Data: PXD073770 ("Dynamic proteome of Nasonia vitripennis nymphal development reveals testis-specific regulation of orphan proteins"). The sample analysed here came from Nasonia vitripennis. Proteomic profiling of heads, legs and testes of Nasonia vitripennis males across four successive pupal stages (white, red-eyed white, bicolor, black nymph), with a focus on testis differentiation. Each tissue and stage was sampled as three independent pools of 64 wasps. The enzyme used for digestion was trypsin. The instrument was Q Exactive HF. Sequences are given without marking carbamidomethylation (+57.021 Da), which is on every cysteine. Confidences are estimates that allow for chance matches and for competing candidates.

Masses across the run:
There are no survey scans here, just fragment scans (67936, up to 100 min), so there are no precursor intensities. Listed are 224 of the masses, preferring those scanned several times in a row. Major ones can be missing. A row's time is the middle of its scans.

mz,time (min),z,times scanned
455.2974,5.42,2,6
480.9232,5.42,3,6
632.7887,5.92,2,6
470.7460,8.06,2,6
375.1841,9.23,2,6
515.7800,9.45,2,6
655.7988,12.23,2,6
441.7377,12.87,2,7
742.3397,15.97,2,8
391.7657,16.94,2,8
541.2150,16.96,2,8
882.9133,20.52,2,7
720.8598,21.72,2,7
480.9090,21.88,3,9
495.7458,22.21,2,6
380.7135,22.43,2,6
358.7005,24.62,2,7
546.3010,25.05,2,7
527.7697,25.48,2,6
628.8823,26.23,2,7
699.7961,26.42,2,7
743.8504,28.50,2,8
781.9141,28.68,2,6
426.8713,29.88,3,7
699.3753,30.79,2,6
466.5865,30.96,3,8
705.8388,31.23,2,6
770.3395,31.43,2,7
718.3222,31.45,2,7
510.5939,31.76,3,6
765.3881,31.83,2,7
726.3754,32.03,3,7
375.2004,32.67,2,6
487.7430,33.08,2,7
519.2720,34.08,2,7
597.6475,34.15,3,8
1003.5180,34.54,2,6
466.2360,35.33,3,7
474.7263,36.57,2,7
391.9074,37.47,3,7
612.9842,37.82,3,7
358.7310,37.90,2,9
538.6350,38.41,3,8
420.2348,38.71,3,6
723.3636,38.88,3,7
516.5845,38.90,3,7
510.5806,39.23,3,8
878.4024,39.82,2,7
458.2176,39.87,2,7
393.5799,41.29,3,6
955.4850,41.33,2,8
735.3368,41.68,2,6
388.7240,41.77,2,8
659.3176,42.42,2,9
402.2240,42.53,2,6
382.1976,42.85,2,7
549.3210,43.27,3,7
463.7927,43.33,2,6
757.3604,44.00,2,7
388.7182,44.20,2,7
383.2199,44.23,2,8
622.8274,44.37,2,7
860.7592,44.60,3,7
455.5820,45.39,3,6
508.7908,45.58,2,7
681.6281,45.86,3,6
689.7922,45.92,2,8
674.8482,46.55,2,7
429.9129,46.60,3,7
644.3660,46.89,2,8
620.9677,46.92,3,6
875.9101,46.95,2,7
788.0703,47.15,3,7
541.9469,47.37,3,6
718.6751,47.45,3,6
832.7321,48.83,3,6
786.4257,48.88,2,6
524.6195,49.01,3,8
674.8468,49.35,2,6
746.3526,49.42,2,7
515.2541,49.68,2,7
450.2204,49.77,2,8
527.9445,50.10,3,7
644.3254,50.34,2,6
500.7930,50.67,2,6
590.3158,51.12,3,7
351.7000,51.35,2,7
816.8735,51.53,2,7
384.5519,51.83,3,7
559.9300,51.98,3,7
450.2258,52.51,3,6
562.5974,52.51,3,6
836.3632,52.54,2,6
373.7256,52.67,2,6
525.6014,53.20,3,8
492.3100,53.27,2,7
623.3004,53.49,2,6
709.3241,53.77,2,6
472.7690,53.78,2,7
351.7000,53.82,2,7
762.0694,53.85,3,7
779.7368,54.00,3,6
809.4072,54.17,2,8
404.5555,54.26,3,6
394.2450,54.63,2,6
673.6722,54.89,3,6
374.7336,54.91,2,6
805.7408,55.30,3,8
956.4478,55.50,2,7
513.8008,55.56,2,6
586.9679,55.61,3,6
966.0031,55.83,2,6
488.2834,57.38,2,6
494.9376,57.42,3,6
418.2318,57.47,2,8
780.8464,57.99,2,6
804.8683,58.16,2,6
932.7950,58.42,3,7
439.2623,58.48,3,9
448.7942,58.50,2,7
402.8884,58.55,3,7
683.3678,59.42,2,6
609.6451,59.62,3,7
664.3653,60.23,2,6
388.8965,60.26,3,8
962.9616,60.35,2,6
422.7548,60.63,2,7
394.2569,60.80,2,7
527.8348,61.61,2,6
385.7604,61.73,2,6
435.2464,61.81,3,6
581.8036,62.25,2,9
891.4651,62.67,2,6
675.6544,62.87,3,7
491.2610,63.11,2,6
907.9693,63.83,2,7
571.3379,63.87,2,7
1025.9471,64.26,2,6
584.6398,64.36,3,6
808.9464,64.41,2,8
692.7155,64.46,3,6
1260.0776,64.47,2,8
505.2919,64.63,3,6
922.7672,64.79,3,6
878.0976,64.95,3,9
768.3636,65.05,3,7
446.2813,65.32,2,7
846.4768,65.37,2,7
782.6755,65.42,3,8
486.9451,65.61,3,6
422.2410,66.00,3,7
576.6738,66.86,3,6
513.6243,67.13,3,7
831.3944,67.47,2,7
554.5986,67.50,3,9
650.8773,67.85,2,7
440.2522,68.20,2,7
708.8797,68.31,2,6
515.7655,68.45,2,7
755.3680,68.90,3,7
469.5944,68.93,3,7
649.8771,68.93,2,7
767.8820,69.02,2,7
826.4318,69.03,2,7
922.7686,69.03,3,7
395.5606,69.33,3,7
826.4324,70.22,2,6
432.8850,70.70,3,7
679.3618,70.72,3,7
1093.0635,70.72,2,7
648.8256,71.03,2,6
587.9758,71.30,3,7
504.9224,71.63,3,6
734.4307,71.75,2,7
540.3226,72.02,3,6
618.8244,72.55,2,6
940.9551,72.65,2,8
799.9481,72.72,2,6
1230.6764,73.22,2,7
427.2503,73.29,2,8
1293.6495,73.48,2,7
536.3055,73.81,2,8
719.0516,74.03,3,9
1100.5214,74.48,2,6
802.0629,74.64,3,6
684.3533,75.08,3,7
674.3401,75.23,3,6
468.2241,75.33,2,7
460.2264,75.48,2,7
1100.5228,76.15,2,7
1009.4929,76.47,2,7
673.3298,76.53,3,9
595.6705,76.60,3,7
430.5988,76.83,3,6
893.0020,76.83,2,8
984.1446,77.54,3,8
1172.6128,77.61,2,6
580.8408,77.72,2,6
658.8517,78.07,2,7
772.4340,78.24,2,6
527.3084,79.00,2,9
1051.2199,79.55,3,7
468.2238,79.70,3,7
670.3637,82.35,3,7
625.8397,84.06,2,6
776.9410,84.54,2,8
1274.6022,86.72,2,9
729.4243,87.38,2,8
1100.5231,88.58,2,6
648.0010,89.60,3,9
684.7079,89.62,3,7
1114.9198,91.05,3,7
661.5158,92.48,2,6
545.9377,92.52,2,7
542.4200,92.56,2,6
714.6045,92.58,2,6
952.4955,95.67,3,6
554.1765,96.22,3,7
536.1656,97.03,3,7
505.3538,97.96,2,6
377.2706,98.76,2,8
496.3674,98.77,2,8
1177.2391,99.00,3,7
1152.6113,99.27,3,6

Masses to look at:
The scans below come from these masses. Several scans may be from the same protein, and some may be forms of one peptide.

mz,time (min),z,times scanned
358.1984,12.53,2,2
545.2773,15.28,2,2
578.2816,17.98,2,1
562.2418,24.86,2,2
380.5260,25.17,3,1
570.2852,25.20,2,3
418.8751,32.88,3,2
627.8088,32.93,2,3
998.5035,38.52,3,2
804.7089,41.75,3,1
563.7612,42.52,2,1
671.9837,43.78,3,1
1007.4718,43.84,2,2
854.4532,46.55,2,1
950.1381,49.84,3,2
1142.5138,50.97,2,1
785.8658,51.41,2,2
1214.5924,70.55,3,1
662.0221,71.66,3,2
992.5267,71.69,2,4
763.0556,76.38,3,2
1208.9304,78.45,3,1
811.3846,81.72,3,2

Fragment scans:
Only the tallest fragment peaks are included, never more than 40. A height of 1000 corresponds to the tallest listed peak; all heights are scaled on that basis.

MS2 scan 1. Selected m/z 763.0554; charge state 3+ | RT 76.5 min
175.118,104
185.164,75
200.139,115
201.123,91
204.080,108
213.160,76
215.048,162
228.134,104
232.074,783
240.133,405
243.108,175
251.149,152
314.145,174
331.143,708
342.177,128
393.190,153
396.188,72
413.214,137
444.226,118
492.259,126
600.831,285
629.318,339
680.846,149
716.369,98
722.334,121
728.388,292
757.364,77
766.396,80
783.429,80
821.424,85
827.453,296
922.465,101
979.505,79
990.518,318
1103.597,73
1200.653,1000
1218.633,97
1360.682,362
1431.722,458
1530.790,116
Candidate peptides:
- ACVIANQVACPLYVVHVMSR [99%]
Labelled peaks:
* 1200.65 = y10
* 232.07 = b2
* 331.14 = b3
* 1431.72 = y12
* 1360.68 = y11
* 990.52 = y8
* 827.45 = y7
* 728.39 = y6
* 600.83 = y10++
* 243.11 = NQ internal
* 314.15 = ANQ internal
* 393.19 = y3
* 680.85 = y11++
* 413.21 = ANQV internal
* 342.18 = NQV internal
* 492.26 = y4
* 444.23 = b4
* 1530.79 = y13
* 200.14 = QV-CO internal
* 204.08 = a2
* 175.12 = y1
* 228.13 = QV internal
* 922.47 = y16++
* 716.37 = y12++
* 757.36 = b7
* 213.16 = VI internal
* 185.16 = VI-CO internal
* 1103.60 = y9

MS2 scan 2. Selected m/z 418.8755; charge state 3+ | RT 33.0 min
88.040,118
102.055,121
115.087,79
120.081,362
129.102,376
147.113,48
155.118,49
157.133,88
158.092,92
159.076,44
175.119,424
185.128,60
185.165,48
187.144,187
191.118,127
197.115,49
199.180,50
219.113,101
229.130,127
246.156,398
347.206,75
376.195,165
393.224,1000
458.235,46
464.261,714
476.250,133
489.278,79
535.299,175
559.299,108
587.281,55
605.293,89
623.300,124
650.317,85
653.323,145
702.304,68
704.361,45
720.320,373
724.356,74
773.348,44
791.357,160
Candidate peptides:
- KFAEEDAAFAR [99%]
Labelled peaks:
* 393.22 = y3
* 464.26 = y4
* 175.12 = y1
* 246.16 = y2
* 720.32 = b6
* 120.08 = immonium F
* 535.30 = y5
* 376.20 = y3-NH3
* 791.36 = b7
* 476.25 = b4
* 229.13 = y2-NH3
* 191.12 = FA-CO internal
* 102.06 = immonium E
* 88.04 = immonium D
* 219.11 = FA internal
* 158.09 = y1-NH3
* 605.29 = b5
* 347.21 = b3
* 702.30 = b6-H2O
* 587.28 = b5-H2O
* 197.12 = y3++
* 458.24 = b4-H2O
* 773.35 = b7-H2O

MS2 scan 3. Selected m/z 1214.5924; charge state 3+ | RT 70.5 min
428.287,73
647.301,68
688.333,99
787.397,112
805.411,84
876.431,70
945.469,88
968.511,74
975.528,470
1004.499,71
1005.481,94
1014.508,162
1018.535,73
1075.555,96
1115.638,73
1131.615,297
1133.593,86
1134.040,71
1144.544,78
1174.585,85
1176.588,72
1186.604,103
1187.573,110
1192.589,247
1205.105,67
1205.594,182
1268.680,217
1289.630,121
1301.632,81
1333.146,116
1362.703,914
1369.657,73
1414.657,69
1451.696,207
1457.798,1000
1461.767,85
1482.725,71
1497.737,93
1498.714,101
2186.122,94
Candidate peptides:
- TISAQTHHQAVDFN[+0.9840]IFEGM[+15.9949]EVHGVPEYVVVGGR via the M+1 peak [75%]
- TISAQTHHQAVDFNIFEGM[+15.9949]EVHGVPEYVVVGGR via the M+2 peak [15%]
Labelled peaks for the first candidate:
* 975.53 = y9
* 1131.62 = y11
* 1268.68 = y12
* 1451.70 = y26++
* 1289.63 = b12
* 1174.59 = b11
* 1176.59 = y21++
* 1004.50 = b9
* 876.43 = b8

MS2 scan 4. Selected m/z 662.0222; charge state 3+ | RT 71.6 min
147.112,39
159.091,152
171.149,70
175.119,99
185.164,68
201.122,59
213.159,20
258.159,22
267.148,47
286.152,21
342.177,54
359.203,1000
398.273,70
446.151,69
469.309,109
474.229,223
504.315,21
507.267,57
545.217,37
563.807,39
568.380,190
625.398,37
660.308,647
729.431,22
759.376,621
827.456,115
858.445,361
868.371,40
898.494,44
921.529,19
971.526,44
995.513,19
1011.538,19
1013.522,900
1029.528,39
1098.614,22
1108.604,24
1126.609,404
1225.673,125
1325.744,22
Candidate peptides:
- KGVIAVGSDADIVVWDPSR [99%]
Labelled peaks:
* 359.20 = y3
* 1013.52 = b11
* 660.31 = y5
* 759.38 = y6
* 1126.61 = b12
* 858.45 = y7
* 474.23 = y4
* 568.38 = b6
* 159.09 = immonium W
* 1225.67 = b13
* 827.46 = b9
* 469.31 = b5
* 175.12 = y1
* 398.27 = b4
* 185.16 = VI-CO internal
* 507.27 = b11++
* 342.18 = y3-NH3
* 898.49 = b10
* 971.53 = y8
* 563.81 = b12++
* 625.40 = b7
* 1108.60 = b12-H2O
* 1098.61 = a12
* 258.16 = VW-CO internal
* 286.15 = VW internal
* 213.16 = VI internal
* 995.51 = b11-H2O

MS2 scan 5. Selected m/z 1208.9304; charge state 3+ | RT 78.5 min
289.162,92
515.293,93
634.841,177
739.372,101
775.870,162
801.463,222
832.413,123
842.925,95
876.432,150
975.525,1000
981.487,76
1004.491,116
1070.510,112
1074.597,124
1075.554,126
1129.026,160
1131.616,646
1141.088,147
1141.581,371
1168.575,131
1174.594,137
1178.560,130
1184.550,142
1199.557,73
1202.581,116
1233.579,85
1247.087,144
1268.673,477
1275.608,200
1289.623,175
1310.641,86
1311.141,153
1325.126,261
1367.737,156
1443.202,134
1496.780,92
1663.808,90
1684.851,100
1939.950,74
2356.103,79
Candidate peptides:
- TISAQTHHQAVDFNIFEGMEVHGVPEYVVVGGR via the M+1 peak [90%]
Labelled peaks:
* 975.53 = y9
* 1131.62 = y11
* 1268.67 = y12
* 1325.13 = b24++
* 1275.61 = b23++
* 634.84 = y12++
* 1289.62 = b12
* 775.87 = b14++
* 1129.03 = b20++
* 1367.74 = y13
* 1311.14 = y24++ isotope
* 876.43 = b8
* 1247.09 = b22++
* 1174.59 = b11
* 1443.20 = y26++
* 1178.56 = b21++
* 1074.60 = y10
* 832.41 = b15++
* 1004.49 = b9
* 1202.58 = precursor-H2O+++
* 739.37 = b7
* 1684.85 = y16
* 842.93 = y16++
* 289.16 = y3
* 1496.78 = y14
* 1663.81 = b15
* 1310.64 = y24++
* 2356.10 = b21
* 1939.95 = b17

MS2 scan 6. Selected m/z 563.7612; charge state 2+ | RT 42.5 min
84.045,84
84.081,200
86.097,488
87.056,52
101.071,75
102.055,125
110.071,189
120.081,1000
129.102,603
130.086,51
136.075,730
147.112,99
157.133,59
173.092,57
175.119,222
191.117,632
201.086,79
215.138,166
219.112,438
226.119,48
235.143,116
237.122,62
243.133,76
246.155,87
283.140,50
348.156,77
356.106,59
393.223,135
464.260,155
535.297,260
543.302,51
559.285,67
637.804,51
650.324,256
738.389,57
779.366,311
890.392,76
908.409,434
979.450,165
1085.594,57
Compared with scan 2, the neutral mass is about 128.10 Da lighter. Shared peaks include scan 2's y1, y2, y3, y4 and y5. Shifted by that mass: scan 2's b3 to 219.11 (b2 here), b4 to 348.16 (b3 here).
Candidate peptides:
- FAEEDAAFAR [99%]
Labelled peaks:
* 120.08 = immonium F
* 191.12 = a2
* 219.11 = b2
* 908.41 = y8
* 779.37 = y7
* 535.30 = y5
* 650.32 = y6
* 175.12 = y1
* 979.45 = y9
* 464.26 = y4
* 393.22 = y3
* 102.06 = immonium E
* 246.16 = y2
* 84.05 = immonium E-H2O
* 201.09 = AE internal
* 348.16 = b3
* 890.39 = y8-H2O
* 173.09 = AE-CO internal

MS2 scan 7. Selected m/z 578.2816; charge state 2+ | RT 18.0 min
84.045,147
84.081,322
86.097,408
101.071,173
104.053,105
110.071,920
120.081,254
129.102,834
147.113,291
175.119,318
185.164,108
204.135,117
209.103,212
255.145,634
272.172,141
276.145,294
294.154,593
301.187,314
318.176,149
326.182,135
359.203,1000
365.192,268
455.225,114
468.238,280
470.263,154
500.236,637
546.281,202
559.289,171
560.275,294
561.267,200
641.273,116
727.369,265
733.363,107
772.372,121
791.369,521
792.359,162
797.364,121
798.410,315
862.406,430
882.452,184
Candidate peptides:
- GVHAGIM[+15.9949]DPSR [99%]
Labelled peaks:
* 359.20 = y3
* 110.07 = immonium H
* 129.10 = a2
* 500.24 = y9++
* 294.15 = b3
* 791.37 = y7
* 862.41 = y8
* 86.10 = immonium L/I
* 175.12 = y1
* 798.41 = y8-CH4SO
* 276.15 = b3-H2O
* 468.24 = y9-CH4SO++
* 365.19 = b4
* 727.37 = y7-CH4SO
* 209.10 = HA internal
* 546.28 = precursor-CH4SO++
* 797.36 = b8
* 733.36 = b8-CH4SO
* 104.05 = immonium M

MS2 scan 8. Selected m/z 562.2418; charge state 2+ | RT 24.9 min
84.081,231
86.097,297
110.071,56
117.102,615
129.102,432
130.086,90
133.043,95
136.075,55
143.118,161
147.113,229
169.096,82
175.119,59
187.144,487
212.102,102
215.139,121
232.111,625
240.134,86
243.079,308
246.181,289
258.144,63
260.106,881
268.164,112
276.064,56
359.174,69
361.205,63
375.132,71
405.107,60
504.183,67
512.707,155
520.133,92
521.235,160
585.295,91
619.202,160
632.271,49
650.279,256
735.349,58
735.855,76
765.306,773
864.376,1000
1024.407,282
Candidate peptides:
- VCVDECDVK [99%]
Labelled peaks:
* 864.38 = y7
* 260.11 = b2
* 765.31 = y6
* 232.11 = a2
* 129.10 = y1-H2O
* 246.18 = y2
* 1024.41 = y8
* 650.28 = y5
* 84.08 = immonium K-NH3
* 147.11 = y1
* 521.24 = y4
* 512.71 = y8++
* 133.04 = immonium C(cam)
* 520.13 = DECD internal
* 130.09 = y1-NH3
* 375.13 = CVD internal
* 359.17 = b3
* 361.21 = y3
* 405.11 = DEC internal
* 276.06 = CD internal
* 632.27 = y5-H2O

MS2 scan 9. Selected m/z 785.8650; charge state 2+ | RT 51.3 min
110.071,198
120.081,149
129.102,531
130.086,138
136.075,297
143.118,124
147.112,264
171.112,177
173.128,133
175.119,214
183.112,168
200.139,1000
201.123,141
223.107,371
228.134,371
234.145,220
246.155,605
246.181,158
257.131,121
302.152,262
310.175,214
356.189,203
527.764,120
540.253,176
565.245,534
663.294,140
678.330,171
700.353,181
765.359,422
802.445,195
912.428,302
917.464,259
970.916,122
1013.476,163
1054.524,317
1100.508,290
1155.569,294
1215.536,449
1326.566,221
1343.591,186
Candidate peptides:
- NLQDSTFSISEDSK [99%]
Labelled peaks:
* 200.14 = a2
* 565.25 = y5
* 129.10 = y1-H2O
* 1215.54 = y11
* 765.36 = y7
* 228.13 = b2
* 912.43 = y8
* 1100.51 = y10
* 147.11 = y1
* 1326.57 = y12-NH3
* 234.15 = y2
* 356.19 = b3
* 1343.59 = y12
* 678.33 = y6
* 183.11 = SI-H2O internal
* 1013.48 = y9
* 120.08 = immonium F
* 201.12 = SI internal
* 663.29 = y12-H2O++
* 130.09 = y1-NH3
* 173.13 = SI-CO internal
Further peaks fit a co-eluting peptide: AVMLTHDNLLTDAR/2 at m/z 785.40, with b2 171.11, y1 175.12, y2 246.16, b3 302.15, y7 802.45, y8 917.46, y9 1054.52, y10 1155.57

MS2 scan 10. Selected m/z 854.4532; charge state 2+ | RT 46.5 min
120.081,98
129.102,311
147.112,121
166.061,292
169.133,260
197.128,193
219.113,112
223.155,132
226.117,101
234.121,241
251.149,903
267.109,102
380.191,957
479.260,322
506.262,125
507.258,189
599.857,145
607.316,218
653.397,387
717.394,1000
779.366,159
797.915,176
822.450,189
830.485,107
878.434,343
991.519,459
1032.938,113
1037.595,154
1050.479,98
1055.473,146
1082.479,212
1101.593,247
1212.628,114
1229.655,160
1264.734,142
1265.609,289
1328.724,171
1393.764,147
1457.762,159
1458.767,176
Candidate peptides: no reliable match

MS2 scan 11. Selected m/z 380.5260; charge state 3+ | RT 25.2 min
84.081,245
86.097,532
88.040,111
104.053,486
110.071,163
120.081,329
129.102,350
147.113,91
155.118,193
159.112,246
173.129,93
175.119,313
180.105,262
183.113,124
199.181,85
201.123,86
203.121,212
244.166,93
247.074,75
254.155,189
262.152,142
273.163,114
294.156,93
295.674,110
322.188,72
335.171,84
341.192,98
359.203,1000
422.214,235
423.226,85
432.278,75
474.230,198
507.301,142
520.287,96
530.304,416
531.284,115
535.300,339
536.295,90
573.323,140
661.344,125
Against scan 7, the neutral mass is about 15.99 Da lighter. Recurring here: scan 7's b3, y1 and y3.
Candidate peptides:
- GVHAGIMDPSR [99%]
Labelled peaks:
* 359.20 = y3
* 86.10 = immonium L/I
* 104.05 = immonium M
* 129.10 = a2
* 535.30 = b6
* 175.12 = y1
* 180.11 = y3++
* 422.21 = b5
* 474.23 = y4
* 110.07 = immonium H
* 262.15 = y2
* 507.30 = a6
* 88.04 = immonium D
* 341.19 = y3-H2O
* 294.16 = b3
* 247.07 = MD internal

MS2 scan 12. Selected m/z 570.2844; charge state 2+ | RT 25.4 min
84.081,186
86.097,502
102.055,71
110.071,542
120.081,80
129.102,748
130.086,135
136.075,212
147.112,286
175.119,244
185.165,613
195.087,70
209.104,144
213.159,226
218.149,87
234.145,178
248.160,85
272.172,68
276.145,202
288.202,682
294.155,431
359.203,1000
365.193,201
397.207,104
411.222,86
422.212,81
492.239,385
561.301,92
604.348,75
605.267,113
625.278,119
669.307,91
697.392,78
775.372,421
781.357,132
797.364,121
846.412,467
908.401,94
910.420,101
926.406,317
The same neutral mass as scan 11, in a different charge state and at about the same time. Recurring here: that scan's b3, b5, y1 and y3.
Candidate peptides:
- GVHAGIMDPSR [99%]
Labelled peaks:
* 359.20 = y3
* 129.10 = a2
* 110.07 = immonium H
* 86.10 = immonium L/I
* 846.41 = y8
* 294.16 = b3
* 775.37 = y7
* 492.24 = y9++
* 175.12 = y1
* 276.15 = b3-H2O
* 365.19 = b4
* 209.10 = HA internal
* 781.36 = b8
* 605.27 = y5
* 422.21 = b5

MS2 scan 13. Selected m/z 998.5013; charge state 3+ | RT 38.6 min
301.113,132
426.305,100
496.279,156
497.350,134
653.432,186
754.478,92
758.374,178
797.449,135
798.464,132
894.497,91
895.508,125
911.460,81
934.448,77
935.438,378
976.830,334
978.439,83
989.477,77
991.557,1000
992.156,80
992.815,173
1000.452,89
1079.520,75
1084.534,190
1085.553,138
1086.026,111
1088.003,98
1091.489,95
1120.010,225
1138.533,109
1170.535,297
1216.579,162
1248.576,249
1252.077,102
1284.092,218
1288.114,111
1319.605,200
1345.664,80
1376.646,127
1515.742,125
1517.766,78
Candidate peptides:
- KLLAAGVTGPEGHEM[+15.9949]SRPEEVEAEAVNR via the M+1 peak [85%]
Labelled peaks:
* 976.83 = precursor-CH4SO+++
* 1170.54 = y21++
* 1248.58 = y23++
* 1120.01 = y20++
* 1284.09 = y24++
* 1319.61 = y25++
* 653.43 = b7
* 1216.58 = y23-CH4SO++
* 497.35 = b5
* 1138.53 = y21-CH4SO++
* 426.31 = b4
* 1088.00 = y20-CH4SO++
* 1091.49 = y19++
* 754.48 = b8
* 978.44 = y17++
* 992.16 = precursor-H2O+++

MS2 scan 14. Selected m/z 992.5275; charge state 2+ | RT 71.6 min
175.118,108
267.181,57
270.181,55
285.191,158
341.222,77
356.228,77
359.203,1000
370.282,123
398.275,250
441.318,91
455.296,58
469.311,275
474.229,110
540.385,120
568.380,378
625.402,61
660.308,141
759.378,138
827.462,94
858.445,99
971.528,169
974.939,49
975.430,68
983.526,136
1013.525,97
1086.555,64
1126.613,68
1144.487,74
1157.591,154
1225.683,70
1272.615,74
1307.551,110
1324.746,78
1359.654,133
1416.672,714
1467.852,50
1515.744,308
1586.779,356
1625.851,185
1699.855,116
The same neutral mass as scan 4, in a different charge state and at about the same time. Shared peaks include that scan's b13, y1, y3, y4, y5, y6, y7 and y8.
Candidate peptides:
- KGVIAVGSDADIVVWDPSR [99%]
Labelled peaks:
* 359.20 = y3
* 1416.67 = y13
* 568.38 = b6
* 1586.78 = y15
* 1515.74 = y14
* 469.31 = b5
* 398.28 = b4
* 1625.85 = b16
* 971.53 = y8
* 285.19 = b3
* 1157.59 = y10
* 660.31 = y5
* 759.38 = y6
* 983.53 = precursor-H2O++
* 1359.65 = y12
* 370.28 = a4
* 540.39 = a6
* 1699.86 = y16
* 474.23 = y4
* 175.12 = y1
* 858.45 = y7
* 1013.53 = b11
* 827.46 = b9
* 441.32 = a5
* 1324.75 = b14
* 1272.62 = y11
* 1225.68 = b13
* 1126.61 = b12
* 1086.56 = y9
* 625.40 = b7
* 267.18 = b3-H2O
* 270.18 = GVI internal

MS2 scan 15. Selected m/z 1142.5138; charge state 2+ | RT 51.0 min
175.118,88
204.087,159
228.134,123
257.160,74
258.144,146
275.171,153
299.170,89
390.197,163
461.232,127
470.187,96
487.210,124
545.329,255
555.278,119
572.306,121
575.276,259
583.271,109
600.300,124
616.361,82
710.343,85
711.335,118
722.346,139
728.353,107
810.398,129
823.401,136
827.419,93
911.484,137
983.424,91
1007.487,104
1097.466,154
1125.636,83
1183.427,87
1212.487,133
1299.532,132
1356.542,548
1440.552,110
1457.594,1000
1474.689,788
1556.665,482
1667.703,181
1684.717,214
Candidate peptides:
- LNSDGLQVTGSDNCTFNADQK [99%]
Labelled peaks:
* 1457.59 = y13
* 1356.54 = y12
* 1556.67 = y14
* 575.28 = y5
* 1684.72 = y15
* 1667.70 = y15-NH3
* 390.20 = y3
* 1097.47 = y9
* 275.17 = y2
* 258.14 = y2-NH3
* 722.35 = y6
* 823.40 = y7
* 1212.49 = y10
* 1299.53 = y11
* 810.40 = b8-NH3
* 461.23 = y4
* 487.21 = b5
* 600.30 = b6
* 228.13 = b2
* 572.31 = a6
* 711.34 = b7-NH3
* 1440.55 = y13-NH3
* 583.27 = b6-NH3
* 728.35 = b7
* 470.19 = b5-NH3
* 827.42 = b8
* 983.42 = y8
* 299.17 = GLQ internal
* 710.34 = b7-H2O
* 257.16 = y2-H2O

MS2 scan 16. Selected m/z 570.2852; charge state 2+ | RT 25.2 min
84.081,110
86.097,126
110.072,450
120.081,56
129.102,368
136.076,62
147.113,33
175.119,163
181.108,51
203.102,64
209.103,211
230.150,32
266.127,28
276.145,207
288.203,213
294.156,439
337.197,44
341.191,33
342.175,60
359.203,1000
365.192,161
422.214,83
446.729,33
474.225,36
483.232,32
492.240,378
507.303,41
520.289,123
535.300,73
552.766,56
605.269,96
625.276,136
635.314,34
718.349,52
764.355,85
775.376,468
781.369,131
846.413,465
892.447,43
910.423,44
The same neutral mass as scan 11, at another charge and at about the same time. Shared peaks include that scan's b3, b5, b6, y1, y3 and y4.
Candidate peptides:
- GVHAGIMDPSR [99%]
Labelled peaks:
* 359.20 = y3
* 775.38 = y7
* 846.41 = y8
* 110.07 = immonium H
* 294.16 = b3
* 492.24 = y9++
* 129.10 = a2
* 209.10 = HA internal
* 276.15 = b3-H2O
* 175.12 = y1
* 365.19 = b4
* 781.37 = b8
* 86.10 = immonium L/I
* 605.27 = y5
* 422.21 = b5
* 535.30 = b6
* 342.18 = y3-NH3
* 718.35 = y6
* 181.11 = HA-CO internal
* 337.20 = a4
* 507.30 = a6
* 474.23 = y4
* 341.19 = y3-H2O
* 483.23 = b10++
* 266.13 = HAG internal

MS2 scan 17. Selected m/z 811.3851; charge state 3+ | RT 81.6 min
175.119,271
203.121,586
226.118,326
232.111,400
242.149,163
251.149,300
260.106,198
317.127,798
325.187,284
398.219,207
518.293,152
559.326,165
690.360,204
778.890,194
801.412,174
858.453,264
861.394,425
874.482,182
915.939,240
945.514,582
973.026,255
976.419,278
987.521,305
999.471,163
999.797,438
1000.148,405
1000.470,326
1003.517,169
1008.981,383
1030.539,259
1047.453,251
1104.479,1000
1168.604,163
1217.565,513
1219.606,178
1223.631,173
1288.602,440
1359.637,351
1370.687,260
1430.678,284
Candidate peptides:
- GVCVWGETLAAALGADGSNYQHR [99%]
Labelled peaks:
* 1104.48 = y10
* 317.13 = b3
* 1217.57 = y11
* 1288.60 = y12
* 861.39 = y7
* 232.11 = VC-CO internal
* 1008.98 = y19++
* 1359.64 = y13
* 1000.47 = y19-NH3++
* 1430.68 = y14
* 976.42 = y8
* 175.12 = y1
* 1047.45 = y9
* 915.94 = y18++
* 260.11 = VC internal
* 242.15 = ALG internal

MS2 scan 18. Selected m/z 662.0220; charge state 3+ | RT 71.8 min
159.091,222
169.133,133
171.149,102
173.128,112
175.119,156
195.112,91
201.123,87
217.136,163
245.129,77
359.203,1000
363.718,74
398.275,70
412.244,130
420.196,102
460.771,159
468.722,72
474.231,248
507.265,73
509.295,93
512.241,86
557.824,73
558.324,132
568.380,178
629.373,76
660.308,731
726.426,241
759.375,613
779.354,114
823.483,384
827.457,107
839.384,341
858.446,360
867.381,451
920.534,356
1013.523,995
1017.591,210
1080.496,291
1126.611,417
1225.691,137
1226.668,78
The same precursor as scan 4 and at about the same time. The peaks in common include that scan's b11++, b12, y1, y3, y4, y5, y6 and y7.
Candidate peptides:
- KGVIAVGSDADIVVWDPSR [99%]
Labelled peaks:
* 359.20 = y3
* 1013.52 = b11
* 660.31 = y5
* 759.38 = y6
* 1126.61 = b12
* 858.45 = y7
* 474.23 = y4
* 159.09 = immonium W
* 568.38 = b6
* 175.12 = y1
* 827.46 = b9
* 507.27 = b11++
* 398.28 = b4
Further peaks fit a co-eluting peptide: MFGRDPYPPPPPPPFLR/3 at m/z 661.01, with y5 629.37, y6 726.43, y7 823.48, b7 867.38, y8 920.53, y9 1017.59

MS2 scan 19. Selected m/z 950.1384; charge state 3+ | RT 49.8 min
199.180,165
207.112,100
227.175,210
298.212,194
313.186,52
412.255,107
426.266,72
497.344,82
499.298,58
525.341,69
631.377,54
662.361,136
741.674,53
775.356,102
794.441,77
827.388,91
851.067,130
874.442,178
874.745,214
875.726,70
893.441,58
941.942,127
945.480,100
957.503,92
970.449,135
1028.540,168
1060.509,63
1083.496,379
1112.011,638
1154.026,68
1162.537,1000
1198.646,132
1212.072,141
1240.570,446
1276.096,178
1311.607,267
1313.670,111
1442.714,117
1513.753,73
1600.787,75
Candidate peptides:
- LLAAGVTGPEGHEMSRPEEVEAEAVNR [90%]
Labelled peaks:
* 1162.54 = y21++
* 1112.01 = y20++
* 1240.57 = y23++
* 1083.50 = y19++
* 1311.61 = y25++
* 874.75 = y25+++
* 227.18 = b2
* 298.21 = b3
* 1276.10 = y24++
* 199.18 = a2
* 1212.07 = y22++
* 970.45 = y17++
* 851.07 = y24+++
* 941.94 = y16++
* 497.34 = a6
* 426.27 = b5
* 525.34 = b6
* 1154.03 = y21-NH3++
* 313.19 = LAAG internal
Further peaks fit a co-eluting peptide: DGQSAEDGIAYYGEGLKK/2 at m/z 950.95, with y6 631.38, y7 794.44, y8 957.50, y9 1028.54, y11 1198.65, y12 1313.67, y13 1442.71, y14 1513.75, y15 1600.79

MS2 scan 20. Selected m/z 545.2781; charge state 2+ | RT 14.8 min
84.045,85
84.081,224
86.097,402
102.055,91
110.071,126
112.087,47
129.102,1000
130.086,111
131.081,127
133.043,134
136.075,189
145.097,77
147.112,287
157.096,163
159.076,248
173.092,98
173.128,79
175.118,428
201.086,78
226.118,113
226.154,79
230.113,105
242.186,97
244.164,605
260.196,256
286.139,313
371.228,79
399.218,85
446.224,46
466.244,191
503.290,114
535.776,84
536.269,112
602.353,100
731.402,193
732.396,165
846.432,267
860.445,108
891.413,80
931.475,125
Candidate peptides:
- SAAEEVEKAR [99%]
Labelled peaks:
* 175.12 = y1
* 159.08 = b2
* 84.08 = immonium K-NH3
* 731.40 = y6
* 466.24 = y8++
* 131.08 = a2
* 931.48 = y8
* 503.29 = y4
* 536.27 = precursor-H2O++
* 860.45 = y7
* 230.11 = b3
* 102.06 = immonium E
* 84.05 = immonium E-H2O
* 112.09 = immonium R-NH3

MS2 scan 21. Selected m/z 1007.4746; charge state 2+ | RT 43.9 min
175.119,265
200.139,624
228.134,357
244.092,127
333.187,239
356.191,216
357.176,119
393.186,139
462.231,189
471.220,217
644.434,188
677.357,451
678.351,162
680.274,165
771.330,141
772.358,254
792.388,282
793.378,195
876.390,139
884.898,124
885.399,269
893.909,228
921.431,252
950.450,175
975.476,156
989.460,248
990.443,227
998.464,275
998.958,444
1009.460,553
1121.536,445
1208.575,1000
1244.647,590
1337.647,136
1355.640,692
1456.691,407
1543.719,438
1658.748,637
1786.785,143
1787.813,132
Compared with scan 9, this peptide measures about 443.22 Da heavier. Recurring here: that scan's b2 and b3. Moved by the same mass: that scan's y2 to 677.36 (y6 here), y6 to 1121.54 (y10 here), y7 to 1208.58 (y11 here), y8 to 1355.64 (y12 here), y9 to 1456.69 (y13 here).
Candidate peptides:
- NLQDSTFSISEDSKEASR [99%]
Labelled peaks:
* 1208.58 = y11
* 1355.64 = y12
* 1658.75 = y15
* 200.14 = a2
* 677.36 = y6
* 1121.54 = y10
* 998.96 = precursor-NH3++
* 1543.72 = y14
* 1456.69 = y13
* 228.13 = b2
* 792.39 = y7
* 998.46 = precursor-H2O++
* 885.40 = y16-NH3++
* 175.12 = y1
* 772.36 = y14++
* 921.43 = y8
* 989.46 = b9-NH3
* 333.19 = y3
* 893.91 = y16++
* 990.44 = y9-H2O
* 471.22 = b4
* 356.19 = b3
* 462.23 = y4
* 950.45 = y17++
* 244.09 = QD internal
* 884.90 = y16-H2O++
* 357.18 = LQD internal

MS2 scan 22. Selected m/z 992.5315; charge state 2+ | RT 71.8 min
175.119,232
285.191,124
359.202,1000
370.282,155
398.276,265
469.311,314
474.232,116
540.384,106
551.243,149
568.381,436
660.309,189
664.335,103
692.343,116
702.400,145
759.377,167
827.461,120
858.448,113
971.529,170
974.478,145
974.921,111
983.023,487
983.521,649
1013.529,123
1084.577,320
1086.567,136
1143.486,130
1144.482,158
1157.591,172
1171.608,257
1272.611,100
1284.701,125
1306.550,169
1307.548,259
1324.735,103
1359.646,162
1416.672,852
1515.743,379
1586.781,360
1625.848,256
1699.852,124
Same neutral mass as scan 4, in a different charge state and at about the same time. The peaks in common include that scan's b11, y1, y3, y4, y5, y6, y7 and y8.
Candidate peptides:
- KGVIAVGSDADIVVWDPSR [99%]
Labelled peaks:
* 359.20 = y3
* 1416.67 = y13
* 983.52 = precursor-H2O++
* 568.38 = b6
* 1515.74 = y14
* 1586.78 = y15
* 469.31 = b5
* 398.28 = b4
* 1625.85 = b16
* 175.12 = y1
* 660.31 = y5
* 1157.59 = y10
* 971.53 = y8
* 759.38 = y6
* 1359.65 = y12
* 370.28 = a4
* 1699.85 = y16
* 285.19 = b3
* 1013.53 = b11
* 827.46 = b9
* 474.23 = y4
* 858.45 = y7
* 540.38 = a6
* 1324.74 = b14
* 1272.61 = y11

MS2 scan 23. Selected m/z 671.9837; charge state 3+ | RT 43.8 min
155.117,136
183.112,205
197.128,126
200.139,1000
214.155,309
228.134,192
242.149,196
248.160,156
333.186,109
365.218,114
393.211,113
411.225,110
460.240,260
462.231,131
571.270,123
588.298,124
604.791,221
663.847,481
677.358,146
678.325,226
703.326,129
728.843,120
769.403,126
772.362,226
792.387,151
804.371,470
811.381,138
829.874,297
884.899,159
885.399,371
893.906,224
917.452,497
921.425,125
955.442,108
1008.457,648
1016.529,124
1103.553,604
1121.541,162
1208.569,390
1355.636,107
Same neutral mass as scan 21, in a different charge state and at about the same time. Shared peaks include that scan's y6, y7, y8, y10, y11, y12, y14++ and y16++.
Candidate peptides:
- NLQDSTFSISEDSKEASR [99%]
Labelled peaks:
* 200.14 = a2
* 1008.46 = y9
* 1208.57 = y11
* 885.40 = y16-NH3++
* 829.87 = y15++
* 678.33 = y12++
* 772.36 = y14++
* 893.91 = y16++
* 604.79 = y11++
* 228.13 = b2
* 1121.54 = y10
* 884.90 = y16-H2O++
* 792.39 = y7
* 677.36 = y6
* 462.23 = y4
* 921.43 = y8
* 728.84 = y13++
* 333.19 = y3
* 1355.64 = y12
Further peaks fit a co-eluting peptide: QLSVLTDQPDTK/2 at m/z 672.85, with b2 242.15, y2 248.16, y4 460.24, y5 588.30, y6 703.33, y7 804.37, y8 917.45, y9 1016.53, y10 1103.55

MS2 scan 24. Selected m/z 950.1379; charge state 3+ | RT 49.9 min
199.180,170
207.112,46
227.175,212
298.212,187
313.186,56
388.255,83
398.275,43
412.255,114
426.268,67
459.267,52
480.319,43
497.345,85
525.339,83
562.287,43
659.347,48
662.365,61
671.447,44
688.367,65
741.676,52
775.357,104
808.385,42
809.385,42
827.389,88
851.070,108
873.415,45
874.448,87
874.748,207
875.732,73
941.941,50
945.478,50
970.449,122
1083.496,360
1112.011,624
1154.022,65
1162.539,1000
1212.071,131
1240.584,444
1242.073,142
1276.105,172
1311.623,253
Same precursor as scan 19 and at about the same time. Recurring here: scan 19's y20++, y21++, y22++, y23++, y24++, y24+++, y25++ and y25+++.
Candidate peptides:
- LLAAGVTGPEGHEMSRPEEVEAEAVNR [90%]
Labelled peaks:
* 1162.54 = y21++
* 1112.01 = y20++
* 1240.58 = y23++
* 1083.50 = y19++
* 1311.62 = y25++
* 227.18 = b2
* 874.75 = y25+++
* 298.21 = b3
* 1276.11 = y24++
* 199.18 = a2
* 1212.07 = y22++
* 970.45 = y17++
* 851.07 = y24+++
* 497.35 = a6
* 525.34 = b6
* 426.27 = b5
* 1154.02 = y21-NH3++
* 313.19 = LAAG internal
* 459.27 = y4
* 941.94 = y16++
* 659.35 = y6
* 873.42 = y15++
* 398.28 = a5

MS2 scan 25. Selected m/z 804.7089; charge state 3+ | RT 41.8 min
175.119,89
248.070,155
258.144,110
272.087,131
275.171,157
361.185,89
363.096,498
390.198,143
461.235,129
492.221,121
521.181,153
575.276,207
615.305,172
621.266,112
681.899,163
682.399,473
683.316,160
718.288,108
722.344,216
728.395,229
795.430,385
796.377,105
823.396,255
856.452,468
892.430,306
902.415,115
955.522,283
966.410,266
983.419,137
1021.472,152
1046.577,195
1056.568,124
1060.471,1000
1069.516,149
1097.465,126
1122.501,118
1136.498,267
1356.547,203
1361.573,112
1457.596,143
Relative to scan 15, the neutral mass is about 128.09 Da heavier. The peaks in common include scan 15's y4, y5, y6, y7, y8, y9, y12 and y13. Shifted by that mass: scan 15's b5 to 615.31 (b6 here), b6 to 728.40 (b7 here), b7 to 856.45 (b8 here), b8 to 955.52 (b9 here).
Candidate peptides:
- KLNSDGLQVTGSDNCTFNADQK [99%]
Labelled peaks:
* 1060.47 = b20-H2O++
* 856.45 = b8
* 955.52 = b9
* 966.41 = y8-NH3
* 823.40 = y7
* 728.40 = b7
* 722.34 = y6
* 575.28 = y5
* 1356.55 = y12
* 615.31 = b6
* 275.17 = y2
* 1457.60 = y13
* 390.20 = y3
* 983.42 = y8
* 461.24 = y4
* 1097.47 = y9
* 1056.57 = b10
* 492.22 = y8++
* 258.14 = y2-NH3

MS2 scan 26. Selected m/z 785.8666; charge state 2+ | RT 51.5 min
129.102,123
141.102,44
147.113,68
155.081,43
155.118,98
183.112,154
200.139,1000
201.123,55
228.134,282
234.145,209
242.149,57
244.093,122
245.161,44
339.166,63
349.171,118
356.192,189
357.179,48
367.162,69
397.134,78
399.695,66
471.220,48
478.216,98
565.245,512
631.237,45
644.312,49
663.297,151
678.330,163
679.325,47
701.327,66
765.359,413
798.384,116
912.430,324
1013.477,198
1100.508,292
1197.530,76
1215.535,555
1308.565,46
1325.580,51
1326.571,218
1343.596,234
The same precursor as scan 9 and at about the same time. The peaks in common include scan 9's y5, y6, y7, y8, y9, y10, y11 and y12.
Candidate peptides:
- NLQDSTFSISEDSK [99%]
Labelled peaks:
* 200.14 = a2
* 1215.54 = y11
* 565.25 = y5
* 765.36 = y7
* 912.43 = y8
* 1100.51 = y10
* 228.13 = b2
* 1343.60 = y12
* 1326.57 = y12-NH3
* 234.15 = y2
* 1013.48 = y9
* 356.19 = b3
* 678.33 = y6
* 183.11 = SI-H2O internal
* 663.30 = y12-H2O++
* 129.10 = y1-H2O
* 244.09 = QD internal
* 349.17 = y3
* 478.22 = y4
* 1197.53 = y11-H2O
* 147.11 = y1
* 339.17 = b3-NH3
* 242.15 = LQ internal
* 201.12 = SI internal
* 1325.58 = y12-H2O
* 471.22 = b4
* 357.18 = LQD internal

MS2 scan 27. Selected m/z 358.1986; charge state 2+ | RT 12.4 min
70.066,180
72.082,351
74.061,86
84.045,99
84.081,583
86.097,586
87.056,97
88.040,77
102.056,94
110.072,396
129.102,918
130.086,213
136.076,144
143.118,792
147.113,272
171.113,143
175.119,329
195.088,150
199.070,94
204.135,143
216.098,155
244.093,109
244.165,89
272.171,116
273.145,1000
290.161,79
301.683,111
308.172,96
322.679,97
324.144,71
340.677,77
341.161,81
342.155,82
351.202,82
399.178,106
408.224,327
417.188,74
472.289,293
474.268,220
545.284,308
Candidate peptides:
- AVHGFGK [99%]
Labelled peaks:
* 273.15 = y5++
* 129.10 = y1-H2O
* 143.12 = a2
* 84.08 = immonium K-NH3
* 110.07 = immonium H
* 72.08 = immonium V
* 408.22 = y4
* 545.28 = y5
* 147.11 = y1
* 130.09 = y1-NH3
* 195.09 = HG internal
* 204.14 = y2
* 171.11 = b2
* 399.18 = HGFG internal
* 322.68 = y6++
* 308.17 = b3
* 342.16 = HGF internal
* 351.20 = y3
* 290.16 = b3-H2O

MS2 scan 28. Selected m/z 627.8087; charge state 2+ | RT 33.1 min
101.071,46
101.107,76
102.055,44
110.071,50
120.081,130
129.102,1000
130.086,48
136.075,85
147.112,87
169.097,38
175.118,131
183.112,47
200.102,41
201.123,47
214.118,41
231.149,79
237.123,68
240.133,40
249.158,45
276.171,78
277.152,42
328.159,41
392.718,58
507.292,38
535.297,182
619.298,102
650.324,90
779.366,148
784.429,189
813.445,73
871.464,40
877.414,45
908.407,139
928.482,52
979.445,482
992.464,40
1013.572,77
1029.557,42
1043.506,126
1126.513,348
Relative to scan 6, this peptide measures about 128.10 Da heavier. The peaks in common include that scan's y1, y5, y6, y7, y8 and y9.
Candidate peptides:
- KFAEEDAAFAR [99%]
Labelled peaks:
* 979.45 = y9
* 1126.51 = y10
* 535.30 = y5
* 779.37 = y7
* 908.41 = y8
* 175.12 = y1
* 120.08 = immonium F
* 619.30 = precursor-NH3++
* 650.32 = y6
* 276.17 = b2
* 101.11 = a1
* 102.06 = immonium E

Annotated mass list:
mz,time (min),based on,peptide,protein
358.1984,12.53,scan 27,AVHGFGK,dihydropyrimidinase (A0A7M7G4Q6)
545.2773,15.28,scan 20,SAAEEVEKAR,dihydropyrimidinase (A0A7M7G4Q6)
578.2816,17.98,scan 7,GVHAGIM[+15.9949]DPSR,dihydropyrimidinase (A0A7M7G4Q6)
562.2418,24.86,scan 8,VCVDECDVK,dihydropyrimidinase (A0A7M7G4Q6)
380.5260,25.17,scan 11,GVHAGIMDPSR,dihydropyrimidinase (A0A7M7G4Q6)
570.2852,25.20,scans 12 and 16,GVHAGIMDPSR,dihydropyrimidinase (A0A7M7G4Q6)
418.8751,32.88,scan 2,KFAEEDAAFAR,dihydropyrimidinase (A0A7M7G4Q6)
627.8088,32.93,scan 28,KFAEEDAAFAR,dihydropyrimidinase (A0A7M7G4Q6)
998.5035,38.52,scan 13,KLLAAGVTGPEGHEM[+15.9949]SRPEEVEAEAVNR via the M+1 peak,dihydropyrimidinase (A0A7M7G4Q6)
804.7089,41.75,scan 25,KLNSDGLQVTGSDNCTFNADQK,dihydropyrimidinase (A0A7M7G4Q6)
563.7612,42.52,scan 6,FAEEDAAFAR,dihydropyrimidinase (A0A7M7G4Q6)
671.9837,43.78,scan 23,NLQDSTFSISEDSKEASR,dihydropyrimidinase (A0A7M7G4Q6)
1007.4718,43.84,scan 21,NLQDSTFSISEDSKEASR,dihydropyrimidinase (A0A7M7G4Q6)
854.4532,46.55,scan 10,not assigned,-
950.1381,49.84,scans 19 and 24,LLAAGVTGPEGHEMSRPEEVEAEAVNR,dihydropyrimidinase (A0A7M7G4Q6)
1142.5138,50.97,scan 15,LNSDGLQVTGSDNCTFNADQK,dihydropyrimidinase (A0A7M7G4Q6)
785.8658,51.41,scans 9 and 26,NLQDSTFSISEDSK,dihydropyrimidinase (A0A7M7G4Q6)
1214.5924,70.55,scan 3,TISAQTHHQAVDFN[+0.9840]IFEGM[+15.9949]EVHGVPEYVVVGGR via the M+1 peak (uncertain),dihydropyrimidinase (A0A7M7G4Q6)
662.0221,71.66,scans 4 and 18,KGVIAVGSDADIVVWDPSR,dihydropyrimidinase (A0A7M7G4Q6)
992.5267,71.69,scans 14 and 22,KGVIAVGSDADIVVWDPSR,dihydropyrimidinase (A0A7M7G4Q6)
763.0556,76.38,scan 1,ACVIANQVACPLYVVHVMSR,dihydropyrimidinase (A0A7M7G4Q6)
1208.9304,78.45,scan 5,TISAQTHHQAVDFNIFEGMEVHGVPEYVVVGGR via the M+1 peak,dihydropyrimidinase (A0A7M7G4Q6)
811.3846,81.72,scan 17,GVCVWGETLAAALGADGSNYQHR,dihydropyrimidinase (A0A7M7G4Q6)

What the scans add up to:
- Scans 1, 2, 3, 4, 5, 6, 7, 8, 9, 11, 12, 13, 14, 15, 16, 17, 18, 19, 20, 21, 22, 23, 24, 25, 26, 27 and 28: 16 peptides of dihydropyrimidinase (A0A7M7G4Q6). These scans cover residues 214-271, 274-296, 323-344, 372-382, 401-419, 422-470, 504-514 and 578-595 of its 613 residues.